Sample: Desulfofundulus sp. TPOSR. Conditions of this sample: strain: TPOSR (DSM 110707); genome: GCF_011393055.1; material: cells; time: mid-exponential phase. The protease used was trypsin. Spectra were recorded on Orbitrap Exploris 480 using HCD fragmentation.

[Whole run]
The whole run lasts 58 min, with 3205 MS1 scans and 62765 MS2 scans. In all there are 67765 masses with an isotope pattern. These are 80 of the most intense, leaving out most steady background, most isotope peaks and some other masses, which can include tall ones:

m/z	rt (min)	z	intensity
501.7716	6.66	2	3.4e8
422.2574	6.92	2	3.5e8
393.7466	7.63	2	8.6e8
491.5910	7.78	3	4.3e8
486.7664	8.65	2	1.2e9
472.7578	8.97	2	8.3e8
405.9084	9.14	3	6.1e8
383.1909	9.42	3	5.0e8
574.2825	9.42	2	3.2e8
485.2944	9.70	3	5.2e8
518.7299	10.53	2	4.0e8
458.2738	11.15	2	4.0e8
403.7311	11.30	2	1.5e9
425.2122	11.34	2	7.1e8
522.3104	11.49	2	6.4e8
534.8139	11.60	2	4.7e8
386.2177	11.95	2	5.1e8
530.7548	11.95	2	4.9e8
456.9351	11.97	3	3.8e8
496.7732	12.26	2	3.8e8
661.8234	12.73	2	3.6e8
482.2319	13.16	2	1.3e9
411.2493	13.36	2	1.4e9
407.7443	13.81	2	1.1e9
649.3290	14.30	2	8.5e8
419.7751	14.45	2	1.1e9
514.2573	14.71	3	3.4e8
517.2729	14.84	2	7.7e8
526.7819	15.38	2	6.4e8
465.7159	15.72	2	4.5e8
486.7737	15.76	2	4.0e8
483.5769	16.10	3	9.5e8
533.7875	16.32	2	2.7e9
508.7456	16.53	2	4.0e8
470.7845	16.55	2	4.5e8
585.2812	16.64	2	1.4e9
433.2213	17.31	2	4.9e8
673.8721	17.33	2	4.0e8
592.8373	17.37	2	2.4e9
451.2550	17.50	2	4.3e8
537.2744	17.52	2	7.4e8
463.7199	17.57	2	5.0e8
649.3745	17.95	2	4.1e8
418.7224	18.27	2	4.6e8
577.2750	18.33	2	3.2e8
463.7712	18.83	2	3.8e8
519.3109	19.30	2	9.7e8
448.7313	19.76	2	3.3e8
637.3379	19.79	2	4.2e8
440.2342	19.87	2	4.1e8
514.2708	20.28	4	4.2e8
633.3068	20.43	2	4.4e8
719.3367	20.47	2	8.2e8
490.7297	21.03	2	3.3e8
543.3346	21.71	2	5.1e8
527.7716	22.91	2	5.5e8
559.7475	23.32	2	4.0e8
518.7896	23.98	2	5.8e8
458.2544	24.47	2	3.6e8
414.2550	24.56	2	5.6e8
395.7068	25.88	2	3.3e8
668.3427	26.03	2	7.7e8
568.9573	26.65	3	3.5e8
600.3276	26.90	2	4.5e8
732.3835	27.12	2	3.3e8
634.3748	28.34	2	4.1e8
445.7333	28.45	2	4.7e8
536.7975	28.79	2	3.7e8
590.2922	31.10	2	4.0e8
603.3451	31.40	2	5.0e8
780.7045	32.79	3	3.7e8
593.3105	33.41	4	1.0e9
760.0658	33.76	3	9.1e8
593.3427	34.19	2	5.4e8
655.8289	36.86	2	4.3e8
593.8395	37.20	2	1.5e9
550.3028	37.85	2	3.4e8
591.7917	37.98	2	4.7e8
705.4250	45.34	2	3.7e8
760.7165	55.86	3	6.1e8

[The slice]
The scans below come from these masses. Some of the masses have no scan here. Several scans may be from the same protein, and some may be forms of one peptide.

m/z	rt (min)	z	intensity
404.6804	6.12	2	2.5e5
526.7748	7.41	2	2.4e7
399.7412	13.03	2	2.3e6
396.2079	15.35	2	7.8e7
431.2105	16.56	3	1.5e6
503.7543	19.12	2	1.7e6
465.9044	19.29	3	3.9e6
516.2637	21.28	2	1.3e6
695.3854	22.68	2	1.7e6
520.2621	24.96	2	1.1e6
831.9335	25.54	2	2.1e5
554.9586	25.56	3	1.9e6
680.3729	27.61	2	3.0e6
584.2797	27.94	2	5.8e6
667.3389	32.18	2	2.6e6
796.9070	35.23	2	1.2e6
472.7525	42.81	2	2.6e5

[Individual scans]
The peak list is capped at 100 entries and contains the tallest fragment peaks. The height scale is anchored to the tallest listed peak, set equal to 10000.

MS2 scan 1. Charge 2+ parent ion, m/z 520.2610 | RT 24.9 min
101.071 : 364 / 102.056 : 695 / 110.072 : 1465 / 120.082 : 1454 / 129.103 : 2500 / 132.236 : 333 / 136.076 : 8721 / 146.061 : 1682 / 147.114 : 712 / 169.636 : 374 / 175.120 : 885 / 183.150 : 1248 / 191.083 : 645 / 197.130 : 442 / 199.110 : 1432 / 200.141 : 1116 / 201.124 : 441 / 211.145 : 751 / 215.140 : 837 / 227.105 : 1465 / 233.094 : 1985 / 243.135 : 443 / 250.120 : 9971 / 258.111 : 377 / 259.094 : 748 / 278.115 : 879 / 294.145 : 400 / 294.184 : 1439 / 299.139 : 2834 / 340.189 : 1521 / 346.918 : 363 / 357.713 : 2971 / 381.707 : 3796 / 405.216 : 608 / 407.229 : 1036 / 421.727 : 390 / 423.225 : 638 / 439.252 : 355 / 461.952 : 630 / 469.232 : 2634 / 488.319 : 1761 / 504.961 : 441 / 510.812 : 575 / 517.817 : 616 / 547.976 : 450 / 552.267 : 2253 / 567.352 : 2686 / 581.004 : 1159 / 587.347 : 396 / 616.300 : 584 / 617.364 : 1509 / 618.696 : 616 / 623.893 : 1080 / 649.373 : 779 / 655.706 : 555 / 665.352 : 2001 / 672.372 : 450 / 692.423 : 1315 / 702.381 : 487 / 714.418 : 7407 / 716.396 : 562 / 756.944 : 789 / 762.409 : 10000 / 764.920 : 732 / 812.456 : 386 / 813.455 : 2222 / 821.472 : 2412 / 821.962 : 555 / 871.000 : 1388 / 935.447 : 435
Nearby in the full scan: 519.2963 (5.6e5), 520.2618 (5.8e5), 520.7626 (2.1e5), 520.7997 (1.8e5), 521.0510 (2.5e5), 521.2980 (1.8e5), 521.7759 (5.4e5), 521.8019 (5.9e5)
Fragment matches: 147.114 [y_1 +K], 294.184 [y_2 +F], 423.225 [y_3 +E], 552.267 [y_4 +E], 665.352 [y_5 +I], 762.409 [y_6 +P], 381.707 [y_6++], 278.115 [b_2 +NY], 129.103 [y_1-H2O], 405.216 [y_3-H2O], 250.120 [a_2], 340.189 [PIE internal], 469.232 [PIEE internal], 616.300 [PIEEF internal], 102.056 [immonium E], 120.082 [immonium F], 136.076 [immonium Y]
Sequence: NYPIEEFK 99%

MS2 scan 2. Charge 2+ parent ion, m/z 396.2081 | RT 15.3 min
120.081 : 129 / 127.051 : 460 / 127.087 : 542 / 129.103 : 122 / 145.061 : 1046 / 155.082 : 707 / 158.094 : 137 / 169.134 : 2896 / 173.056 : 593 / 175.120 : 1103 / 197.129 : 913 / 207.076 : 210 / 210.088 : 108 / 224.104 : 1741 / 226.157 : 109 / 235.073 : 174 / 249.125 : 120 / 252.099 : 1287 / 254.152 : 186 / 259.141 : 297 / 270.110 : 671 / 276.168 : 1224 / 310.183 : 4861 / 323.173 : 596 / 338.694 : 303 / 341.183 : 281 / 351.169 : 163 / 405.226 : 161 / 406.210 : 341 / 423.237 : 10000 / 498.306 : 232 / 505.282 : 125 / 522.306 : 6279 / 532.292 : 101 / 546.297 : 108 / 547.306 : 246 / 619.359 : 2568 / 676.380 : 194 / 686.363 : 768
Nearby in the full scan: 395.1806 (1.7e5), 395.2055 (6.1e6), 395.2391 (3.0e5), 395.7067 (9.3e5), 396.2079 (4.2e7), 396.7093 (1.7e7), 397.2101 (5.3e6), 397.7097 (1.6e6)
Fragment matches: 175.120 [y_1 +R], 276.168 [y_2 +T], 423.237 [y_3 +F], 522.306 [y_4 +V], 619.359 [y_5 +P], 310.183 [y_5++], 676.380 [y_6 +G], 338.694 [y_6++], 173.056 [b_2 +DG], 270.110 [b_3 +P], 158.094 [y_1-NH3], 259.141 [y_2-NH3], 405.226 [y_3-H2O], 406.210 [y_3-NH3], 505.282 [y_4-NH3], 252.099 [b_3-H2O], 351.169 [b_4-H2O], 145.061 [a_2], 127.087 [GP-CO internal], 155.082 [GP internal], 169.134 [PV-CO internal], 197.129 [PV internal], 249.125 [FT internal], 254.152 [GPV internal], 120.081 [immonium F]
Sequence: DGPVFTR 99%

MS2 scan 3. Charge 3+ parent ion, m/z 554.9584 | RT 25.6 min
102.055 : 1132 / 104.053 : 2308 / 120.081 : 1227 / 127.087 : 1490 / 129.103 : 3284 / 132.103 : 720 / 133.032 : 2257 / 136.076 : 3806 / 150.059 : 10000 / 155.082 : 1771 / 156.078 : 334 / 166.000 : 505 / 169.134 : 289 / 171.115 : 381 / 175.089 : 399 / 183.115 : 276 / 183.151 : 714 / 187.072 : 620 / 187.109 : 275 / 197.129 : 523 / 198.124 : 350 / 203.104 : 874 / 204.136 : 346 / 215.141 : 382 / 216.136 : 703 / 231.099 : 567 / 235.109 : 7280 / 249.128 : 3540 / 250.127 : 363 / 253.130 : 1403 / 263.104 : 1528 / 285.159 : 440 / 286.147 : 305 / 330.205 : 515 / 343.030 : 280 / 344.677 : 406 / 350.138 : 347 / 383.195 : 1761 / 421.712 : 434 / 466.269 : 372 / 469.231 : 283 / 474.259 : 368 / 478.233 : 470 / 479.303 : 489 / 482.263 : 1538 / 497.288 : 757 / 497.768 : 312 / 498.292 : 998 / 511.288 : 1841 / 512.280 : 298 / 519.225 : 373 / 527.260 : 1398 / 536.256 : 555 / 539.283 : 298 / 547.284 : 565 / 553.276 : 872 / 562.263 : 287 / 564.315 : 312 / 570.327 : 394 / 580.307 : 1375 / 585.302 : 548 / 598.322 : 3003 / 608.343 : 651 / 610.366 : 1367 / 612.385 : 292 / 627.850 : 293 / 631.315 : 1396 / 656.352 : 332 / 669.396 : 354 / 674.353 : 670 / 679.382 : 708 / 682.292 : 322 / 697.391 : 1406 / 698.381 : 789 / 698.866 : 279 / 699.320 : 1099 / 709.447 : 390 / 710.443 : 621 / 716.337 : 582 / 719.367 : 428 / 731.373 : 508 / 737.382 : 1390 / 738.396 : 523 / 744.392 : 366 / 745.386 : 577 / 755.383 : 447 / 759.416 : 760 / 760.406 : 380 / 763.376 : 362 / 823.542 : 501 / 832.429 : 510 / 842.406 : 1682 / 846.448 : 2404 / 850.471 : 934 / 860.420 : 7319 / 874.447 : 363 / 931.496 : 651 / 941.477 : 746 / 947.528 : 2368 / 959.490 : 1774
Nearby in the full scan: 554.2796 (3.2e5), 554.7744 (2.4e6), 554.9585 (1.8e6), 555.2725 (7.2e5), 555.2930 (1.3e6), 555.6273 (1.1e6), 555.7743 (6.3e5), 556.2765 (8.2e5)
Fragment matches: 204.136 [y_2 +GK], 479.303 [y_4 +FK], 608.343 [y_5 +E], 737.382 [y_6 +E], 850.471 [y_7 +I], 947.528 [y_8 +P], 474.259 [y_8++], 155.082 [b_2 +GP], 553.276 [b_6], 716.337 [b_7 +Y], 129.103 [y_1-H2O], 187.109 [y_2-NH3], 719.367 [y_6-H2O], 547.284 [y_9-NH3++], 536.256 [b_6-NH3], 699.320 [b_7-NH3], 127.087 [a_2], 102.055 [immonium E], 120.081 [immonium F], 136.076 [immonium Y]
Sequence: GPLGNNYPIEEFKGK 99%

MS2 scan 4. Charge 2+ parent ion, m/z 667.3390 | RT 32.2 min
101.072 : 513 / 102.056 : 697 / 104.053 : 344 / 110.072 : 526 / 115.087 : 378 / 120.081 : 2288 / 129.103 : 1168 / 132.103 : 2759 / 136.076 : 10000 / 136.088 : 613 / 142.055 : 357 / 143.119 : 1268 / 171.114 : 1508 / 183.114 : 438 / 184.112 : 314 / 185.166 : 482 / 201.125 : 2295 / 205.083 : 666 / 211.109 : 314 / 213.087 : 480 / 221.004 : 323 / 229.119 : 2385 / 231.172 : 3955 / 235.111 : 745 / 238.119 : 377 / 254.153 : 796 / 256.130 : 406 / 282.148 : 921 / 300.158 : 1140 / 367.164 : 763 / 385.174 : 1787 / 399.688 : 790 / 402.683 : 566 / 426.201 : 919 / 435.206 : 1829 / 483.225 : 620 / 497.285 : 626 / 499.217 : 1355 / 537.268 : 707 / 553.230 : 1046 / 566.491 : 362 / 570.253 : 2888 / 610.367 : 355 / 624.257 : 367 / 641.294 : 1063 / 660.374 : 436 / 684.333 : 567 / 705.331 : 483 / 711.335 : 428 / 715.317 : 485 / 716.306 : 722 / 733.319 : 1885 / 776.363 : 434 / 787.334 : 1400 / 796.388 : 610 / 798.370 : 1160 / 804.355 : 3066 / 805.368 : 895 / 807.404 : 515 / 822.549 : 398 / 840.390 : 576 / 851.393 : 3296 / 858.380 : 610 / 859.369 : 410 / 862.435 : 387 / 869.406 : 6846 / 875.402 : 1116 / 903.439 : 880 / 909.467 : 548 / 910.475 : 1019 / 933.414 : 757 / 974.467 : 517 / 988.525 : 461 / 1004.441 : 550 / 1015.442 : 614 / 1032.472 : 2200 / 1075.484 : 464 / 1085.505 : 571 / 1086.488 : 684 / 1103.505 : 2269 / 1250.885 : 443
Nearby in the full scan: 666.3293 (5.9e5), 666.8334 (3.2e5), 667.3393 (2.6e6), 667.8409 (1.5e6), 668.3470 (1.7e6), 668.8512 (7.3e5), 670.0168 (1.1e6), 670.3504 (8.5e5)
Fragment matches: 132.103 [y_1 +I], 231.172 [y_2 +V], 229.119 [b_2 +EV], 300.158 [b_3 +A], 684.333 [b_7], 798.370 [b_8 +N], 869.406 [b_9 +A], 1032.472 [b_10 +Y], 1103.505 [b_11 +A], 211.109 [b_2-H2O], 282.148 [b_3-H2O], 537.268 [b_6-H2O], 851.393 [b_9-H2O], 1015.442 [b_10-NH3], 1085.505 [b_11-H2O], 1086.488 [b_11-NH3], 102.056 [a_1], 201.125 [a_2], 143.119 [VA-CO internal], 171.114 [VA internal], 235.111 [AY internal], 238.119 [APS-H2O internal], 256.130 [APS internal], 385.174 [PSAE internal], 499.217 [PSAEN internal], 570.253 [PSAENA internal], 136.076 [immonium Y]
Sequence: EVAPSAENAYAVI 99%

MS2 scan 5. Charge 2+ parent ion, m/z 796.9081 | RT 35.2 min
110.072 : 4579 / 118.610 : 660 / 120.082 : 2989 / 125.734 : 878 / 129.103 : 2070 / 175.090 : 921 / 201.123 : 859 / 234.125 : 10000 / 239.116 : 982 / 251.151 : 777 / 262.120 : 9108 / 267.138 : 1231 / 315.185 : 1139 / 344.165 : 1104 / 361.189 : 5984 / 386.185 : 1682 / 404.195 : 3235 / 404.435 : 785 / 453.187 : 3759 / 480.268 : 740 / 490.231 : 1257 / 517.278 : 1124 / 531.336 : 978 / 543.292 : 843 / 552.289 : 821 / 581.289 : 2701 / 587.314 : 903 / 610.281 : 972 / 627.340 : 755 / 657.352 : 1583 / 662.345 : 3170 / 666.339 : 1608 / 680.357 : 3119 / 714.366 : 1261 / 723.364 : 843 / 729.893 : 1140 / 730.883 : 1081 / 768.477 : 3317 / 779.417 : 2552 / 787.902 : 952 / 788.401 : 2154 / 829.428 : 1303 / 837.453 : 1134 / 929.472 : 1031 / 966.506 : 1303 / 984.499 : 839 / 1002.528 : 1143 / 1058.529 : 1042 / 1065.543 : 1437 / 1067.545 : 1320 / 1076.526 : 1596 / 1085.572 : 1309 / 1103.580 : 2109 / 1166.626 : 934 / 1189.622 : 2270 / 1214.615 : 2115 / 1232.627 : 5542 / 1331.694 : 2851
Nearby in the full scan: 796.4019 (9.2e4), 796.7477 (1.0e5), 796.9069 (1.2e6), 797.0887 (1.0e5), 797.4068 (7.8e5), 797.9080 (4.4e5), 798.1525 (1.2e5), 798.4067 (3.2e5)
Fragment matches: 267.138 [y_2 +TF], 404.195 [y_3 +H], 517.278 [y_4 +I], 1002.528 [y_8], 1103.580 [y_9 +T], 552.289 [y_9++], 1232.627 [y_10 +E], 1331.694 [y_11 +V], 666.339 [y_11++], 262.120 [b_2 +NF], 361.189 [b_3 +V], 490.231 [b_4 +E], 1076.526 [b_9], 1189.622 [b_10 +I], 714.366 [b_12++ +HT], 386.185 [y_3-H2O], 1085.572 [y_9-H2O], 543.292 [y_9-H2O++], 1214.615 [y_10-H2O], 657.352 [y_11-H2O++], 730.883 [y_12-H2O++], 344.165 [b_3-NH3], 1058.529 [b_9-H2O], 234.125 [a_2], 787.902 [precursor-H2O++], 788.401 [precursor-NH3++], 239.116 [HT internal], 251.151 [IH internal], 110.072 [immonium H], 120.082 [immonium F]
Sequence: NFVETEDKLIHTF 99%

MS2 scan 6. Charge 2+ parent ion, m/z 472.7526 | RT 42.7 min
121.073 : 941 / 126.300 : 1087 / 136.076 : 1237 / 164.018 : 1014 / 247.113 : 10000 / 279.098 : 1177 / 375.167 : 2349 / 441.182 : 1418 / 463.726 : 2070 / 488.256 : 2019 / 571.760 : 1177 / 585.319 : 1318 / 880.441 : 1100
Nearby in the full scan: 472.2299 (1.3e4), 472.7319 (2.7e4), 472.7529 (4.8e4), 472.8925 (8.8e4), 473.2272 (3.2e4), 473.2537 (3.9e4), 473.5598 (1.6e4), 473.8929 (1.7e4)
Fragment matches: 247.113 [y_2 +PM], 375.167 [b_3 +NPY], 488.256 [b_4 +L], 136.076 [immonium Y]
Sequence: NPYLPLPM 70% or none of these 30%

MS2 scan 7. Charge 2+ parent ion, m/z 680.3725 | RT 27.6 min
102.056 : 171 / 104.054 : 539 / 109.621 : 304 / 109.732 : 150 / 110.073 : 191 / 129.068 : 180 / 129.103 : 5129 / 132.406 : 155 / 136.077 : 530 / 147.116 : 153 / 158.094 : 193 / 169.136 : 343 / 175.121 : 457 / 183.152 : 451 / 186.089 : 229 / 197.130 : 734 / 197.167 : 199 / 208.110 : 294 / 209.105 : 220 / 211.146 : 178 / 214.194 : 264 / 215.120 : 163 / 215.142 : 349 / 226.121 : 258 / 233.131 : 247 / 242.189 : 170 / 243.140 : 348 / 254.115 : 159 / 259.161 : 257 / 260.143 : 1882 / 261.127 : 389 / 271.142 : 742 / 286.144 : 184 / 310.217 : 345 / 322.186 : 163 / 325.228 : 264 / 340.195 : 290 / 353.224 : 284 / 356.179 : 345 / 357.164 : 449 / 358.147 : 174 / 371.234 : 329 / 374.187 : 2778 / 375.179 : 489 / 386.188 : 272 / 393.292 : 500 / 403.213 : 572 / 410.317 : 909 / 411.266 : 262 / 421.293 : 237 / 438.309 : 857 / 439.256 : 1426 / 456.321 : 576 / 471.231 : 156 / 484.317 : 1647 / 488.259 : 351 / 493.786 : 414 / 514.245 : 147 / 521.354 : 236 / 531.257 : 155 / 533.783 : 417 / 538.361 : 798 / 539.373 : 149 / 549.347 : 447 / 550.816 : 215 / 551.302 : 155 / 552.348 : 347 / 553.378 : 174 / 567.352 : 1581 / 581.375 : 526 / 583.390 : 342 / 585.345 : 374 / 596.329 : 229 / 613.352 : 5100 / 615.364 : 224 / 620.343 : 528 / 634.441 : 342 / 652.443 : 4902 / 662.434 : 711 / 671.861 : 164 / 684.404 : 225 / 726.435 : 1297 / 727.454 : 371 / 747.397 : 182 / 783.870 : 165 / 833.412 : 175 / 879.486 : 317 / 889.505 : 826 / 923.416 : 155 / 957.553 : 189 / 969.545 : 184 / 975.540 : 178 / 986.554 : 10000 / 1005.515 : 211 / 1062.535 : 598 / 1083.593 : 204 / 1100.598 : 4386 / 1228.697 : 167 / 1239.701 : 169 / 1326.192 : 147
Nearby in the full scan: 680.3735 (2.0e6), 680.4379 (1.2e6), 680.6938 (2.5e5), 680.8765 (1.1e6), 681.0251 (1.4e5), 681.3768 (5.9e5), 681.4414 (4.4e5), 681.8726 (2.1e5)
Fragment matches: 175.121 [y_1 +R], 403.213 [y_3 +PM], 613.352 [y_5 +PL], 726.435 [y_6 +L], 889.505 [y_7 +Y], 986.554 [y_8 +P], 493.786 [y_8++], 1100.598 [y_9 +N], 1228.697 [y_10 +K], 260.143 [b_2 +MK], 374.187 [b_3 +N], 471.231 [b_4 +P], 747.397 [b_6 +YL], 158.094 [y_1-NH3], 386.188 [y_3-NH3], 596.329 [y_5-NH3], 969.545 [y_8-NH3], 356.179 [b_3-H2O], 357.164 [b_3-NH3], 671.861 [precursor-NH3++], 183.152 [LP-CO internal], 211.146 [LP internal], 233.131 [PY-CO internal], 261.127 [PY internal], 104.054 [immonium M], 136.077 [immonium Y]
Sequence: MKNPYLPLPMR 99%

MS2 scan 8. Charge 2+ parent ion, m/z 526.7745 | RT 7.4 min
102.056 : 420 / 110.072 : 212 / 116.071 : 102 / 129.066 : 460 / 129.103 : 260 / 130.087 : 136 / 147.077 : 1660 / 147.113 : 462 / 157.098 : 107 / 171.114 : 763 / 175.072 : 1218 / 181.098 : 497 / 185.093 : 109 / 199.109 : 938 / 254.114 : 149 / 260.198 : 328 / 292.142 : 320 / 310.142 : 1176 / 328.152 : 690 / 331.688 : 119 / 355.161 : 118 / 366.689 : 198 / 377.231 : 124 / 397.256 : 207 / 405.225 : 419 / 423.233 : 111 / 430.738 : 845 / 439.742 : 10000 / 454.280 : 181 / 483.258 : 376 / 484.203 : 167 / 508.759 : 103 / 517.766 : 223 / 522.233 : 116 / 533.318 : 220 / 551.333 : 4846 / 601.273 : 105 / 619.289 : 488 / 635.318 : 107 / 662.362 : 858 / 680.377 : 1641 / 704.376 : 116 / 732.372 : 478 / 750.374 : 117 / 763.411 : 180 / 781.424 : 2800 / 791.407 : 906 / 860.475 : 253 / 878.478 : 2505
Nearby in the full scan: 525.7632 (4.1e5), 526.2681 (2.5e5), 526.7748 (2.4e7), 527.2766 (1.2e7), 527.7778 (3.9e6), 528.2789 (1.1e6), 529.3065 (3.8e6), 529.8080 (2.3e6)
Fragment matches: 147.113 [y_1 +K], 260.198 [y_2 +L], 397.256 [y_3 +H], 454.280 [y_4 +G], 551.333 [y_5 +P], 680.377 [y_6 +E], 781.424 [y_7 +T], 878.478 [y_8 +P], 439.742 [y_8++], 483.258 [y_9++ +S], 175.072 [b_2 +SS], 129.103 [y_1-H2O], 130.087 [y_1-NH3], 662.362 [y_6-H2O], 331.688 [y_6-H2O++], 763.411 [y_7-H2O], 860.475 [y_8-H2O], 430.738 [y_8-H2O++], 254.114 [b_3-H2O], 355.161 [b_4-H2O], 484.203 [b_5-H2O], 147.077 [a_2], 517.766 [precursor-H2O++], 157.098 [SP-CO internal], 171.114 [PT-CO internal], 181.098 [PT-H2O internal], 185.093 [SP internal], 199.109 [PT internal], 292.142 [PGH internal], 310.142 [PTE-H2O internal], 328.152 [PTE internal], 405.225 [PGHL internal], 619.289 [PTEPGH internal], 102.056 [immonium E], 110.072 [immonium H]
Sequence: SSPTEPGHLK 99%

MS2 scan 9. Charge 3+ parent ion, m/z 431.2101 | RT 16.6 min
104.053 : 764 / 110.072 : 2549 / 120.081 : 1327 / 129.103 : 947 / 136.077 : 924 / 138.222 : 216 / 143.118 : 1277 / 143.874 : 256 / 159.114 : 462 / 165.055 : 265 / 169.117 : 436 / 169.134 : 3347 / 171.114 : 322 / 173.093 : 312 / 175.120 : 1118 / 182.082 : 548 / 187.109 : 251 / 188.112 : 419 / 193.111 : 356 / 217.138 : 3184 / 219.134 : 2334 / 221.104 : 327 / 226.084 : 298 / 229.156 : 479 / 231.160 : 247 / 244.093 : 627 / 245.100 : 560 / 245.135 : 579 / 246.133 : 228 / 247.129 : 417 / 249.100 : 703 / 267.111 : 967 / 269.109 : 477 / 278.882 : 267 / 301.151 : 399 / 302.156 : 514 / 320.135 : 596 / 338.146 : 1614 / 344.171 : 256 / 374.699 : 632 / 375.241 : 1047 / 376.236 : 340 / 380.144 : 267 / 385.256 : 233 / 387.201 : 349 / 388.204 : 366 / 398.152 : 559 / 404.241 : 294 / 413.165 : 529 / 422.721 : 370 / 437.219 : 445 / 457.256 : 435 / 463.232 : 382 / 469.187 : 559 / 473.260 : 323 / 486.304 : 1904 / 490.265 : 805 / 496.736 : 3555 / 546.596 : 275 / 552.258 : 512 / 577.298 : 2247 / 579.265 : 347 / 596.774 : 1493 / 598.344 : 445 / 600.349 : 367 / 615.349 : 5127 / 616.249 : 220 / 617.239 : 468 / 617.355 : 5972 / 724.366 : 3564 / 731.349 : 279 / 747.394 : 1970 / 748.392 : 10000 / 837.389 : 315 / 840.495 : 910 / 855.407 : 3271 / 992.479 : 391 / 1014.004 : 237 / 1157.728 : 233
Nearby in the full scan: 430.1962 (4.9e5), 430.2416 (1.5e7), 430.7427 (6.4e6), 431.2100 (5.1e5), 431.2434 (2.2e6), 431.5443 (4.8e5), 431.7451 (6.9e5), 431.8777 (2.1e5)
Fragment matches: 175.120 [y_1 +R], 375.241 [y_3 +TV], 490.265 [y_4 +D], 577.298 [y_5 +S], 724.366 [y_6 +F], 855.407 [y_7 +M], 992.479 [y_8 +H], 496.736 [y_8++], 596.774 [y_10++ +AE], 171.114 [b_2 +VA], 437.219 [b_4 +EH], 837.389 [y_7-H2O], 552.258 [y_9-H2O++], 143.118 [a_2], 320.135 [AEH-H2O internal], 338.146 [AEH internal], 380.144 [EHM-H2O internal], 398.152 [EHM internal], 469.187 [AEHM internal], 104.053 [immonium M], 110.072 [immonium H], 120.081 [immonium F]
Sequence: VAEHMFSDTVR 99%

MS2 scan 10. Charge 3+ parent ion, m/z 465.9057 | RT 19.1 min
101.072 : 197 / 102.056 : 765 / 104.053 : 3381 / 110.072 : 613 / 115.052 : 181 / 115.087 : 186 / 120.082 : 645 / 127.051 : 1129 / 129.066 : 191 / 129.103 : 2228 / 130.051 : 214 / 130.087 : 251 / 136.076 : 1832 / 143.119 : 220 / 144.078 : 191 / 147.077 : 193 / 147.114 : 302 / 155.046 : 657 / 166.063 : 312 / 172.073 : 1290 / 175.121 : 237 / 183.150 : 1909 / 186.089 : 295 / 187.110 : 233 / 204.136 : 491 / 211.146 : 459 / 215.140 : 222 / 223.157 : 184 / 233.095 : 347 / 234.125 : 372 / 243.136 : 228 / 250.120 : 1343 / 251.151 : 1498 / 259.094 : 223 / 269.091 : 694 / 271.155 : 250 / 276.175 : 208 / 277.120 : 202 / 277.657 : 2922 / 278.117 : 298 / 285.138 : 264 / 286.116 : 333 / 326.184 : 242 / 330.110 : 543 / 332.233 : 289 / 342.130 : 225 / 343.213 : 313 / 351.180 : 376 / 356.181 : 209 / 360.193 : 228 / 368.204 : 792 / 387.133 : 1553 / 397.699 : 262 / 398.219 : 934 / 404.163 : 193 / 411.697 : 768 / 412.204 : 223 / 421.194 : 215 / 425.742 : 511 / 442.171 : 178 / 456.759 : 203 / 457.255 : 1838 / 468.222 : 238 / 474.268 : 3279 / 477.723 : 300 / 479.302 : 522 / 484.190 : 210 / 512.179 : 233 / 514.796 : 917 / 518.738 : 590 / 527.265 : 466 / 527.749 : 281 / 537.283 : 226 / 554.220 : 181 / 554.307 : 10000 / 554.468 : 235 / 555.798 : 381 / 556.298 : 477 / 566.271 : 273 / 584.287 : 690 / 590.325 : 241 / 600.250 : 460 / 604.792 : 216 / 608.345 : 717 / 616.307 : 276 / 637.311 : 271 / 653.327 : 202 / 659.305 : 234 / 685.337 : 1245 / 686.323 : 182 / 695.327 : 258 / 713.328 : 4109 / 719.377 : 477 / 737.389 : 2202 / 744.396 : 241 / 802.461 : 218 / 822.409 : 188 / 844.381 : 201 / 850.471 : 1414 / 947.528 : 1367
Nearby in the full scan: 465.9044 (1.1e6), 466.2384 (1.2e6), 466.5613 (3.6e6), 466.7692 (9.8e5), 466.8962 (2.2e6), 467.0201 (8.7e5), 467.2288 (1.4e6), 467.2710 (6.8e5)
Compared with scan 3, this peptide measures about 267.16 Da lighter. Recurring here: that scan's y_2, y_4, y_5, y_6, y_7, y_8 and y_8++. Shifted by that mass: scan 3's b_6 to 286.116 (b_3 here).
Fragment matches: 147.114 [y_1 +K], 204.136 [y_2 +G], 332.233 [y_3 +K], 479.302 [y_4 +F], 608.345 [y_5 +E], 737.389 [y_6 +E], 850.471 [y_7 +I], 425.742 [y_7++], 947.528 [y_8 +P], 474.268 [y_8++], 555.798 [y_9++ +Y], 172.073 [b_2 +GN], 286.116 [b_3 +N], 129.103 [y_1-H2O], 130.087 [y_1-NH3], 187.110 [y_2-NH3], 719.377 [y_6-H2O], 360.193 [y_6-H2O++], 155.046 [b_2-NH3], 269.091 [b_3-NH3], 144.078 [a_2], 616.307 [PIEEF internal], 744.396 [PIEEFK internal], 102.056 [immonium E], 120.082 [immonium F], 136.076 [immonium Y], 556.298 [y_9++ isotope]
Sequence: GNNYPIEEFKGK 99%

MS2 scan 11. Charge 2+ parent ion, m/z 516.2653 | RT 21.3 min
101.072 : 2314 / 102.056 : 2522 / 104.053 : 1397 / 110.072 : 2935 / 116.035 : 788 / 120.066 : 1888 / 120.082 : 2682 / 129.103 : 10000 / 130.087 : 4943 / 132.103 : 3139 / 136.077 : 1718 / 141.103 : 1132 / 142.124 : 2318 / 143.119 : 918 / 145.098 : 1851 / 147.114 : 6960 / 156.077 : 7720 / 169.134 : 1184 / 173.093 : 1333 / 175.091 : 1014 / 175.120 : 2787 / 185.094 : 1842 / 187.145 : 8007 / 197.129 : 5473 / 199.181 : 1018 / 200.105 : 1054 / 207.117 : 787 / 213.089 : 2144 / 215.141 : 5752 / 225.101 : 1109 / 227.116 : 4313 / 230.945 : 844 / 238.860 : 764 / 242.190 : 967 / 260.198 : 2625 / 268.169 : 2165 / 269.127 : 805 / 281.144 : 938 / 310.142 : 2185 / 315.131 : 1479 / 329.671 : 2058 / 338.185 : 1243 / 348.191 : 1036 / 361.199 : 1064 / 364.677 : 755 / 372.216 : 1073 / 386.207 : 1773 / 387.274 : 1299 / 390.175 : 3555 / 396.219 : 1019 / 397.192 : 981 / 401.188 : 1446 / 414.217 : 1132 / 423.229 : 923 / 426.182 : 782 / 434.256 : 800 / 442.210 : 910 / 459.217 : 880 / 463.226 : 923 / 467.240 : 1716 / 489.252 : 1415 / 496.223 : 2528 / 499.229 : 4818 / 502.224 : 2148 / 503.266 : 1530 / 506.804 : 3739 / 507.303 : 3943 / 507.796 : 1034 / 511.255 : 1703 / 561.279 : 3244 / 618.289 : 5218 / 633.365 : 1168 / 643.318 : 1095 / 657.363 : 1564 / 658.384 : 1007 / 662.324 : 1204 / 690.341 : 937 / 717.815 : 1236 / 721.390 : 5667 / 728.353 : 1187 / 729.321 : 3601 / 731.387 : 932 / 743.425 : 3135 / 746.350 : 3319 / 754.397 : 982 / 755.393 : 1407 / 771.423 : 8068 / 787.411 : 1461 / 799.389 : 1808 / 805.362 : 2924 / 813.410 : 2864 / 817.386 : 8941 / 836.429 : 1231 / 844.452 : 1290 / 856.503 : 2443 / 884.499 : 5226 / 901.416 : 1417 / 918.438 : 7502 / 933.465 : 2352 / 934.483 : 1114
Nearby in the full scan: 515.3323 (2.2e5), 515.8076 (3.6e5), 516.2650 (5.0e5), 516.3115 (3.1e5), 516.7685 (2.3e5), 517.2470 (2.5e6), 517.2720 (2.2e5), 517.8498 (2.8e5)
Fragment matches: 156.077 [y_1 +H], 227.116 [y_2 +A], 390.175 [y_3 +Y], 503.266 [y_4 +L], 618.289 [y_5 +D], 746.350 [y_6 +Q], 817.386 [y_7 +A], 918.438 [y_8 +T], 215.141 [b_2 +IT], 729.321 [y_6-NH3], 364.677 [y_6-H2O++], 901.416 [y_8-NH3], 197.129 [b_2-H2O], 268.169 [b_3-H2O], 396.219 [b_4-H2O], 511.255 [b_5-H2O], 787.411 [b_7-H2O], 187.145 [a_2], 315.131 [AQD internal], 348.191 [LYA internal], 101.072 [immonium Q], 110.072 [immonium H], 136.077 [immonium Y]
Sequence: ITAQDLYAH 99%

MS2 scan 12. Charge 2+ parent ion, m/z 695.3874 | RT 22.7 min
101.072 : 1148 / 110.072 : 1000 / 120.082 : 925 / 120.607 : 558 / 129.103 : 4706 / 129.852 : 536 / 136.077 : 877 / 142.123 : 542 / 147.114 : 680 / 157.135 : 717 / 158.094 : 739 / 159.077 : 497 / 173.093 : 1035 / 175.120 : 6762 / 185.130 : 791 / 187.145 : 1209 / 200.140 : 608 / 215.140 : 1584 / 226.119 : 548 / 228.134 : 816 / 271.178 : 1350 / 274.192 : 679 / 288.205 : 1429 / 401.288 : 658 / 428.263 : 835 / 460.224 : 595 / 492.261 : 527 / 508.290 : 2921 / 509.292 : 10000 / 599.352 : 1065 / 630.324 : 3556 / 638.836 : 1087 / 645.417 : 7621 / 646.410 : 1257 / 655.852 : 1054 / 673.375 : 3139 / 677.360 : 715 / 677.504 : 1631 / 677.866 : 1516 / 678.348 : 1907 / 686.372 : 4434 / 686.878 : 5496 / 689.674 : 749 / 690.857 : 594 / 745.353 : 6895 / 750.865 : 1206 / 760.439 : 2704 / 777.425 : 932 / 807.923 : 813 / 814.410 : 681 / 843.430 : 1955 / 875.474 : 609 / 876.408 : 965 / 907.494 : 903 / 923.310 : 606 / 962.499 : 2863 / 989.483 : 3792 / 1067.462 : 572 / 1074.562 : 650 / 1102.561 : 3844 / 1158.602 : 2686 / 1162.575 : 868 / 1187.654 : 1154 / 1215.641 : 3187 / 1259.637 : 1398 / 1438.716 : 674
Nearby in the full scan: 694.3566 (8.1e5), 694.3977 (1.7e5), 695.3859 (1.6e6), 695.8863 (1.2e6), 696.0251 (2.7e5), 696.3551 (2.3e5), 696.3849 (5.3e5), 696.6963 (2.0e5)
Fragment matches: 175.120 [y_1 +R], 288.205 [y_2 +I], 401.288 [y_3 +I], 645.417 [y_5 +ML], 760.439 [y_6 +D], 875.474 [y_7 +D], 962.499 [y_8 +S], 638.836 [y_11++ +TGR], 215.140 [b_2 +IT], 428.263 [b_4 +GR], 630.324 [b_6 +SD], 745.353 [b_7 +D], 989.483 [b_9 +ML], 1102.561 [b_10 +I], 1215.641 [b_11 +I], 158.094 [y_1-NH3], 271.178 [y_2-NH3], 1158.602 [y_10-NH3], 1259.637 [y_11-NH3], 187.145 [a_2], 1074.562 [a_10], 1187.654 [a_11], 686.372 [precursor-H2O++], 686.878 [precursor-NH3++], 159.077 [TG internal]
Sequence: ITGRSDDMLIIR 90%

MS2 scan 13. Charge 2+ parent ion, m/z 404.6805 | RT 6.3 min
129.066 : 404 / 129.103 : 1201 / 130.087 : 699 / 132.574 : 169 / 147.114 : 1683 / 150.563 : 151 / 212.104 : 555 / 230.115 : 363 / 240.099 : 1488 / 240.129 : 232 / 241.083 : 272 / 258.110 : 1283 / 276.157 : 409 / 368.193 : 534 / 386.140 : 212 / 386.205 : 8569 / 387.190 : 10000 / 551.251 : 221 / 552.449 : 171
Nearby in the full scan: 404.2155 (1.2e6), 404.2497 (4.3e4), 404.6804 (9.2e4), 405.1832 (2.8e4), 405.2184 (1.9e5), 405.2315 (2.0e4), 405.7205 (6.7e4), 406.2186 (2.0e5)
Fragment matches: -
Sequence: no peptide assigned

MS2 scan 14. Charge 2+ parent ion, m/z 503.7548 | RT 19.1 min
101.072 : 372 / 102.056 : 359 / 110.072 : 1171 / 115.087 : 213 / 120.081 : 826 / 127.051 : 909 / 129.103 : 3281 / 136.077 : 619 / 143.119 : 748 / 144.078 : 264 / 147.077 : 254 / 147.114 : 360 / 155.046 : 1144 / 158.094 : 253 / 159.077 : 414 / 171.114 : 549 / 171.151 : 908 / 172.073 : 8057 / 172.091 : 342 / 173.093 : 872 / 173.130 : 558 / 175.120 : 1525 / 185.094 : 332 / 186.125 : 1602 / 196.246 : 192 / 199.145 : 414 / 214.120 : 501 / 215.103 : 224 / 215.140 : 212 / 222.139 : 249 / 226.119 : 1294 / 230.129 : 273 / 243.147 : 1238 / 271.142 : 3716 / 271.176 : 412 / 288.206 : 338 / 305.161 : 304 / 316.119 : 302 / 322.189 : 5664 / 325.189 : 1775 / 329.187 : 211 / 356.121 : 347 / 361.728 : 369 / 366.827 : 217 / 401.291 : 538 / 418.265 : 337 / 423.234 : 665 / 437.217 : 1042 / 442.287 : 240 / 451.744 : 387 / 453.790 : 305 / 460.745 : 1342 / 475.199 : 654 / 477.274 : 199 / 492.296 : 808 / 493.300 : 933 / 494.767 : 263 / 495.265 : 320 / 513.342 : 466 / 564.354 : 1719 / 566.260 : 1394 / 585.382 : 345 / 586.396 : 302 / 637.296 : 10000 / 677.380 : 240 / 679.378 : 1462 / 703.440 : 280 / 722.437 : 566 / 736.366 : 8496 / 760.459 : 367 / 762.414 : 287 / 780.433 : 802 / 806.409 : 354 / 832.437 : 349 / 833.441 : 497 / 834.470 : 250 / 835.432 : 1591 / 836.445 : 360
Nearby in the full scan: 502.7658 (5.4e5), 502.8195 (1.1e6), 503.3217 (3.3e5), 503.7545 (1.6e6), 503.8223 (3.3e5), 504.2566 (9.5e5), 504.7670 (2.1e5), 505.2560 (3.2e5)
Fragment matches: 175.120 [y_1 +R], 322.189 [y_2 +F], 437.217 [y_3 +D], 566.260 [y_4 +E], 637.296 [y_5 +A], 736.366 [y_6 +V], 835.432 [y_7 +V], 172.073 [b_2 +GN], 271.142 [b_3 +V], 158.094 [y_1-NH3], 305.161 [y_2-NH3], 155.046 [b_2-NH3], 423.234 [b_5-H2O], 144.078 [a_2], 243.147 [a_3], 143.119 [VA-CO internal], 171.114 [VA internal], 171.151 [VV-CO internal], 186.125 [NV-CO internal], 199.145 [VV internal], 214.120 [NV internal], 102.056 [immonium E], 120.081 [immonium F]
Sequence: GNVVAEDFR 99%

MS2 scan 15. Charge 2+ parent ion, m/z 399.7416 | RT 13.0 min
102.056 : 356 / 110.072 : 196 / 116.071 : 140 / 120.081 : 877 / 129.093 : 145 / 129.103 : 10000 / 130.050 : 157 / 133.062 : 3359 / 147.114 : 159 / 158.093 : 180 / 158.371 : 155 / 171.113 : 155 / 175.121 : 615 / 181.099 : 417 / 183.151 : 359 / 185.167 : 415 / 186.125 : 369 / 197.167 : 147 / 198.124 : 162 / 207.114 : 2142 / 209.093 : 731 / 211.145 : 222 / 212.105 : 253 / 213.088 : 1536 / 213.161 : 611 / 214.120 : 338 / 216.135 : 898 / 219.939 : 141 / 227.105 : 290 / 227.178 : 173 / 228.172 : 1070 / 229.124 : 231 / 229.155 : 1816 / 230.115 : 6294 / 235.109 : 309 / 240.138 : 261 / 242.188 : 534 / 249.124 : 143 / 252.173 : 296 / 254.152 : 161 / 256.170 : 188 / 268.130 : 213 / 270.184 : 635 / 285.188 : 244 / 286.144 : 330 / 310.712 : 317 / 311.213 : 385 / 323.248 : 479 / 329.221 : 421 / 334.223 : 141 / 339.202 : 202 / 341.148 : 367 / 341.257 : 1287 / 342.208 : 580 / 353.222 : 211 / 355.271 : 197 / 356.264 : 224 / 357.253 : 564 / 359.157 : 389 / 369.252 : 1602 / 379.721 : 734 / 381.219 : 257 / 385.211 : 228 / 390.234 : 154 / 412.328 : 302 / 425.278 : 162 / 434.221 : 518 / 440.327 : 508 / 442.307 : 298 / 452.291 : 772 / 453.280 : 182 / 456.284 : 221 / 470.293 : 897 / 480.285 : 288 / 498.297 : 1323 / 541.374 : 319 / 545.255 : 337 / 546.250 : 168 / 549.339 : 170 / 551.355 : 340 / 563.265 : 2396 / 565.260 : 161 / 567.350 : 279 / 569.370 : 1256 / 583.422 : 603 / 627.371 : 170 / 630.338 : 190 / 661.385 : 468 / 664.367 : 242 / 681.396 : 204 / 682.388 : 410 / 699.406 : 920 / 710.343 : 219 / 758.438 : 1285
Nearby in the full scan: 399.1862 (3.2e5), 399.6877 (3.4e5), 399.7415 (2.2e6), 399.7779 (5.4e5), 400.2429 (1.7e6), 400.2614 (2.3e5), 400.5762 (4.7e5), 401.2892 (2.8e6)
Fragment matches: 133.062 [y_1 +N], 230.115 [y_2 +P], 359.157 [y_3 +E], 699.406 [y_6 +KLV], 228.172 [b_2 +VK], 341.257 [b_3 +L], 440.327 [b_4 +V], 569.370 [b_5 +E], 285.188 [b_5++], 212.105 [y_2-H2O], 213.088 [y_2-NH3], 341.148 [y_3-H2O], 681.396 [y_6-H2O], 682.388 [y_6-NH3], 211.145 [b_2-NH3], 323.248 [b_3-H2O], 551.355 [b_5-H2O], 412.328 [a_4], 541.374 [a_5], 102.056 [immonium E]
Sequence: VKLVEPN 99%

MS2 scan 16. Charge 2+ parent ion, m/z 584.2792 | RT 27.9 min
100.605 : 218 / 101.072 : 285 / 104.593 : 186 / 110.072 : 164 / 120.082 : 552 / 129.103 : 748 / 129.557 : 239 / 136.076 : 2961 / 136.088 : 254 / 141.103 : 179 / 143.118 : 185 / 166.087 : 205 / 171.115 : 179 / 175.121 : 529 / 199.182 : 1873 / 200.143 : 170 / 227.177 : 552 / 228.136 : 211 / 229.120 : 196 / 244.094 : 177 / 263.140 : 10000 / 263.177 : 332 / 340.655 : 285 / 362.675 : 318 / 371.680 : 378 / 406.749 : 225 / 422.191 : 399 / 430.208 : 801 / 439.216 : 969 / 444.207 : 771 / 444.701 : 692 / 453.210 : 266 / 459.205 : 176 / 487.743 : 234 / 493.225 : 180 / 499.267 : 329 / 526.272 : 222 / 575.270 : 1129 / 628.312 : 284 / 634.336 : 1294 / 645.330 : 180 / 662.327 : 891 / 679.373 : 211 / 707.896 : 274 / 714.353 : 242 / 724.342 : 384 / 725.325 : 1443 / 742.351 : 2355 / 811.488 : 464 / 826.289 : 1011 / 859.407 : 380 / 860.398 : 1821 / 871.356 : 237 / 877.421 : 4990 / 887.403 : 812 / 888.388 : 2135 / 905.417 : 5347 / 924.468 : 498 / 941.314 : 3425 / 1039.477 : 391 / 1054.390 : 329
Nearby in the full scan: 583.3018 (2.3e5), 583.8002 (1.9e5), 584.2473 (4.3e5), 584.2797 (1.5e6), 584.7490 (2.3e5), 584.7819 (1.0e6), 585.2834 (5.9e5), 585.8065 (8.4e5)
Fragment matches: 166.087 [y_1 +F], 263.140 [y_2 +P], 924.468 [y_7], 1039.477 [y_8 +D], 244.094 [b_2 +QD], 628.312 [b_5 +LRD], 742.351 [b_6 +N], 371.680 [b_6++], 905.417 [b_7 +Y], 453.210 [b_7++], 724.342 [b_6-H2O], 725.325 [b_6-NH3], 362.675 [b_6-H2O++], 887.403 [b_7-H2O], 888.388 [b_7-NH3], 444.207 [b_7-H2O++], 444.701 [b_7-NH3++], 493.225 [b_8-NH3++], 101.072 [a_1], 714.353 [a_6], 877.421 [a_7], 575.270 [precursor-H2O++], 229.120 [DL internal], 499.267 [LRDN internal], 120.082 [immonium F], 136.076 [immonium Y]
Sequence: QDLRDNYPF 99%

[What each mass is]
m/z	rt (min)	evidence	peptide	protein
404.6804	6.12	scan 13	unknown	-
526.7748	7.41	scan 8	SSPTEPGHLK	NAD(P)H-flavin reductase (A0A1M6DM10)
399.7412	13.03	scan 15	VKLVEPN	Phenylacetate-coenzyme A ligase (A0A1M6KRF4)
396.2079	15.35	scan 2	DGPVFTR	a variant or close relative of NAD(P)H-flavin reductase (A0A1M6DM10)
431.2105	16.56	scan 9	VAEHMFSDTVR	Phenylacetate-coenzyme A ligase (A0A1M6KRF4)
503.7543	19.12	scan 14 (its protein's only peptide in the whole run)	GNVVAEDFR	Predicted amidohydrolase (A0A1M6J4A2) (rests on one peptide)
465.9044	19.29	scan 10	GNNYPIEEFKGK	NAD(P)H-flavin reductase (A0A1M6DM10)
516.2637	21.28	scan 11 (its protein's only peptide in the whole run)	ITAQDLYAH	accA (rests on one peptide)
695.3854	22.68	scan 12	ITGRSDDMLIIR	Phenylacetate-coenzyme A ligase (A0A1M6KRF4)
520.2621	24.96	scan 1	NYPIEEFK	NAD(P)H-flavin reductase (A0A1M6DM10)
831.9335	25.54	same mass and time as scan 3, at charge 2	GPLGNNYPIEEFKGK	NAD(P)H-flavin reductase (A0A1M6DM10)
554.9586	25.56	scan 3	GPLGNNYPIEEFKGK	NAD(P)H-flavin reductase (A0A1M6DM10)
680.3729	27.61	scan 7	MKNPYLPLPMR	NAD(P)H-flavin reductase (A0A1M6DM10)
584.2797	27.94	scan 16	QDLRDNYPF	Phenylacetate-coenzyme A ligase (A0A1M6KRF4)
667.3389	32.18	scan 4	EVAPSAENAYAVI	NAD(P)H-flavin reductase (A0A1M6DM10)
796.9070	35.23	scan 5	NFVETEDKLIHTF	NAD(P)H-flavin reductase (A0A1M6DM10)
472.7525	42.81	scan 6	NPYLPLPM (uncertain)	NAD(P)H-flavin reductase (A0A1M6DM10), if the peptide is right

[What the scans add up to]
- Scans 1, 2, 3, 4, 5, 7, 8 and 10: 8 peptides of NAD(P)H-flavin reductase (SAMN02745219_00969, A0A1M6DM10, Desulfofundulus thermosubterraneus) or of its close relatives. Scan 6 may belong here too.
- Scans 9, 12, 15 and 16: 4 peptides of Phenylacetate-coenzyme A ligase (SAMN02745219_02953, A0A1M6KRF4, Desulfofundulus thermosubterraneus). These scans cover residues 66-74, 322-333, 375-385 and 408-414 of its 432 residues.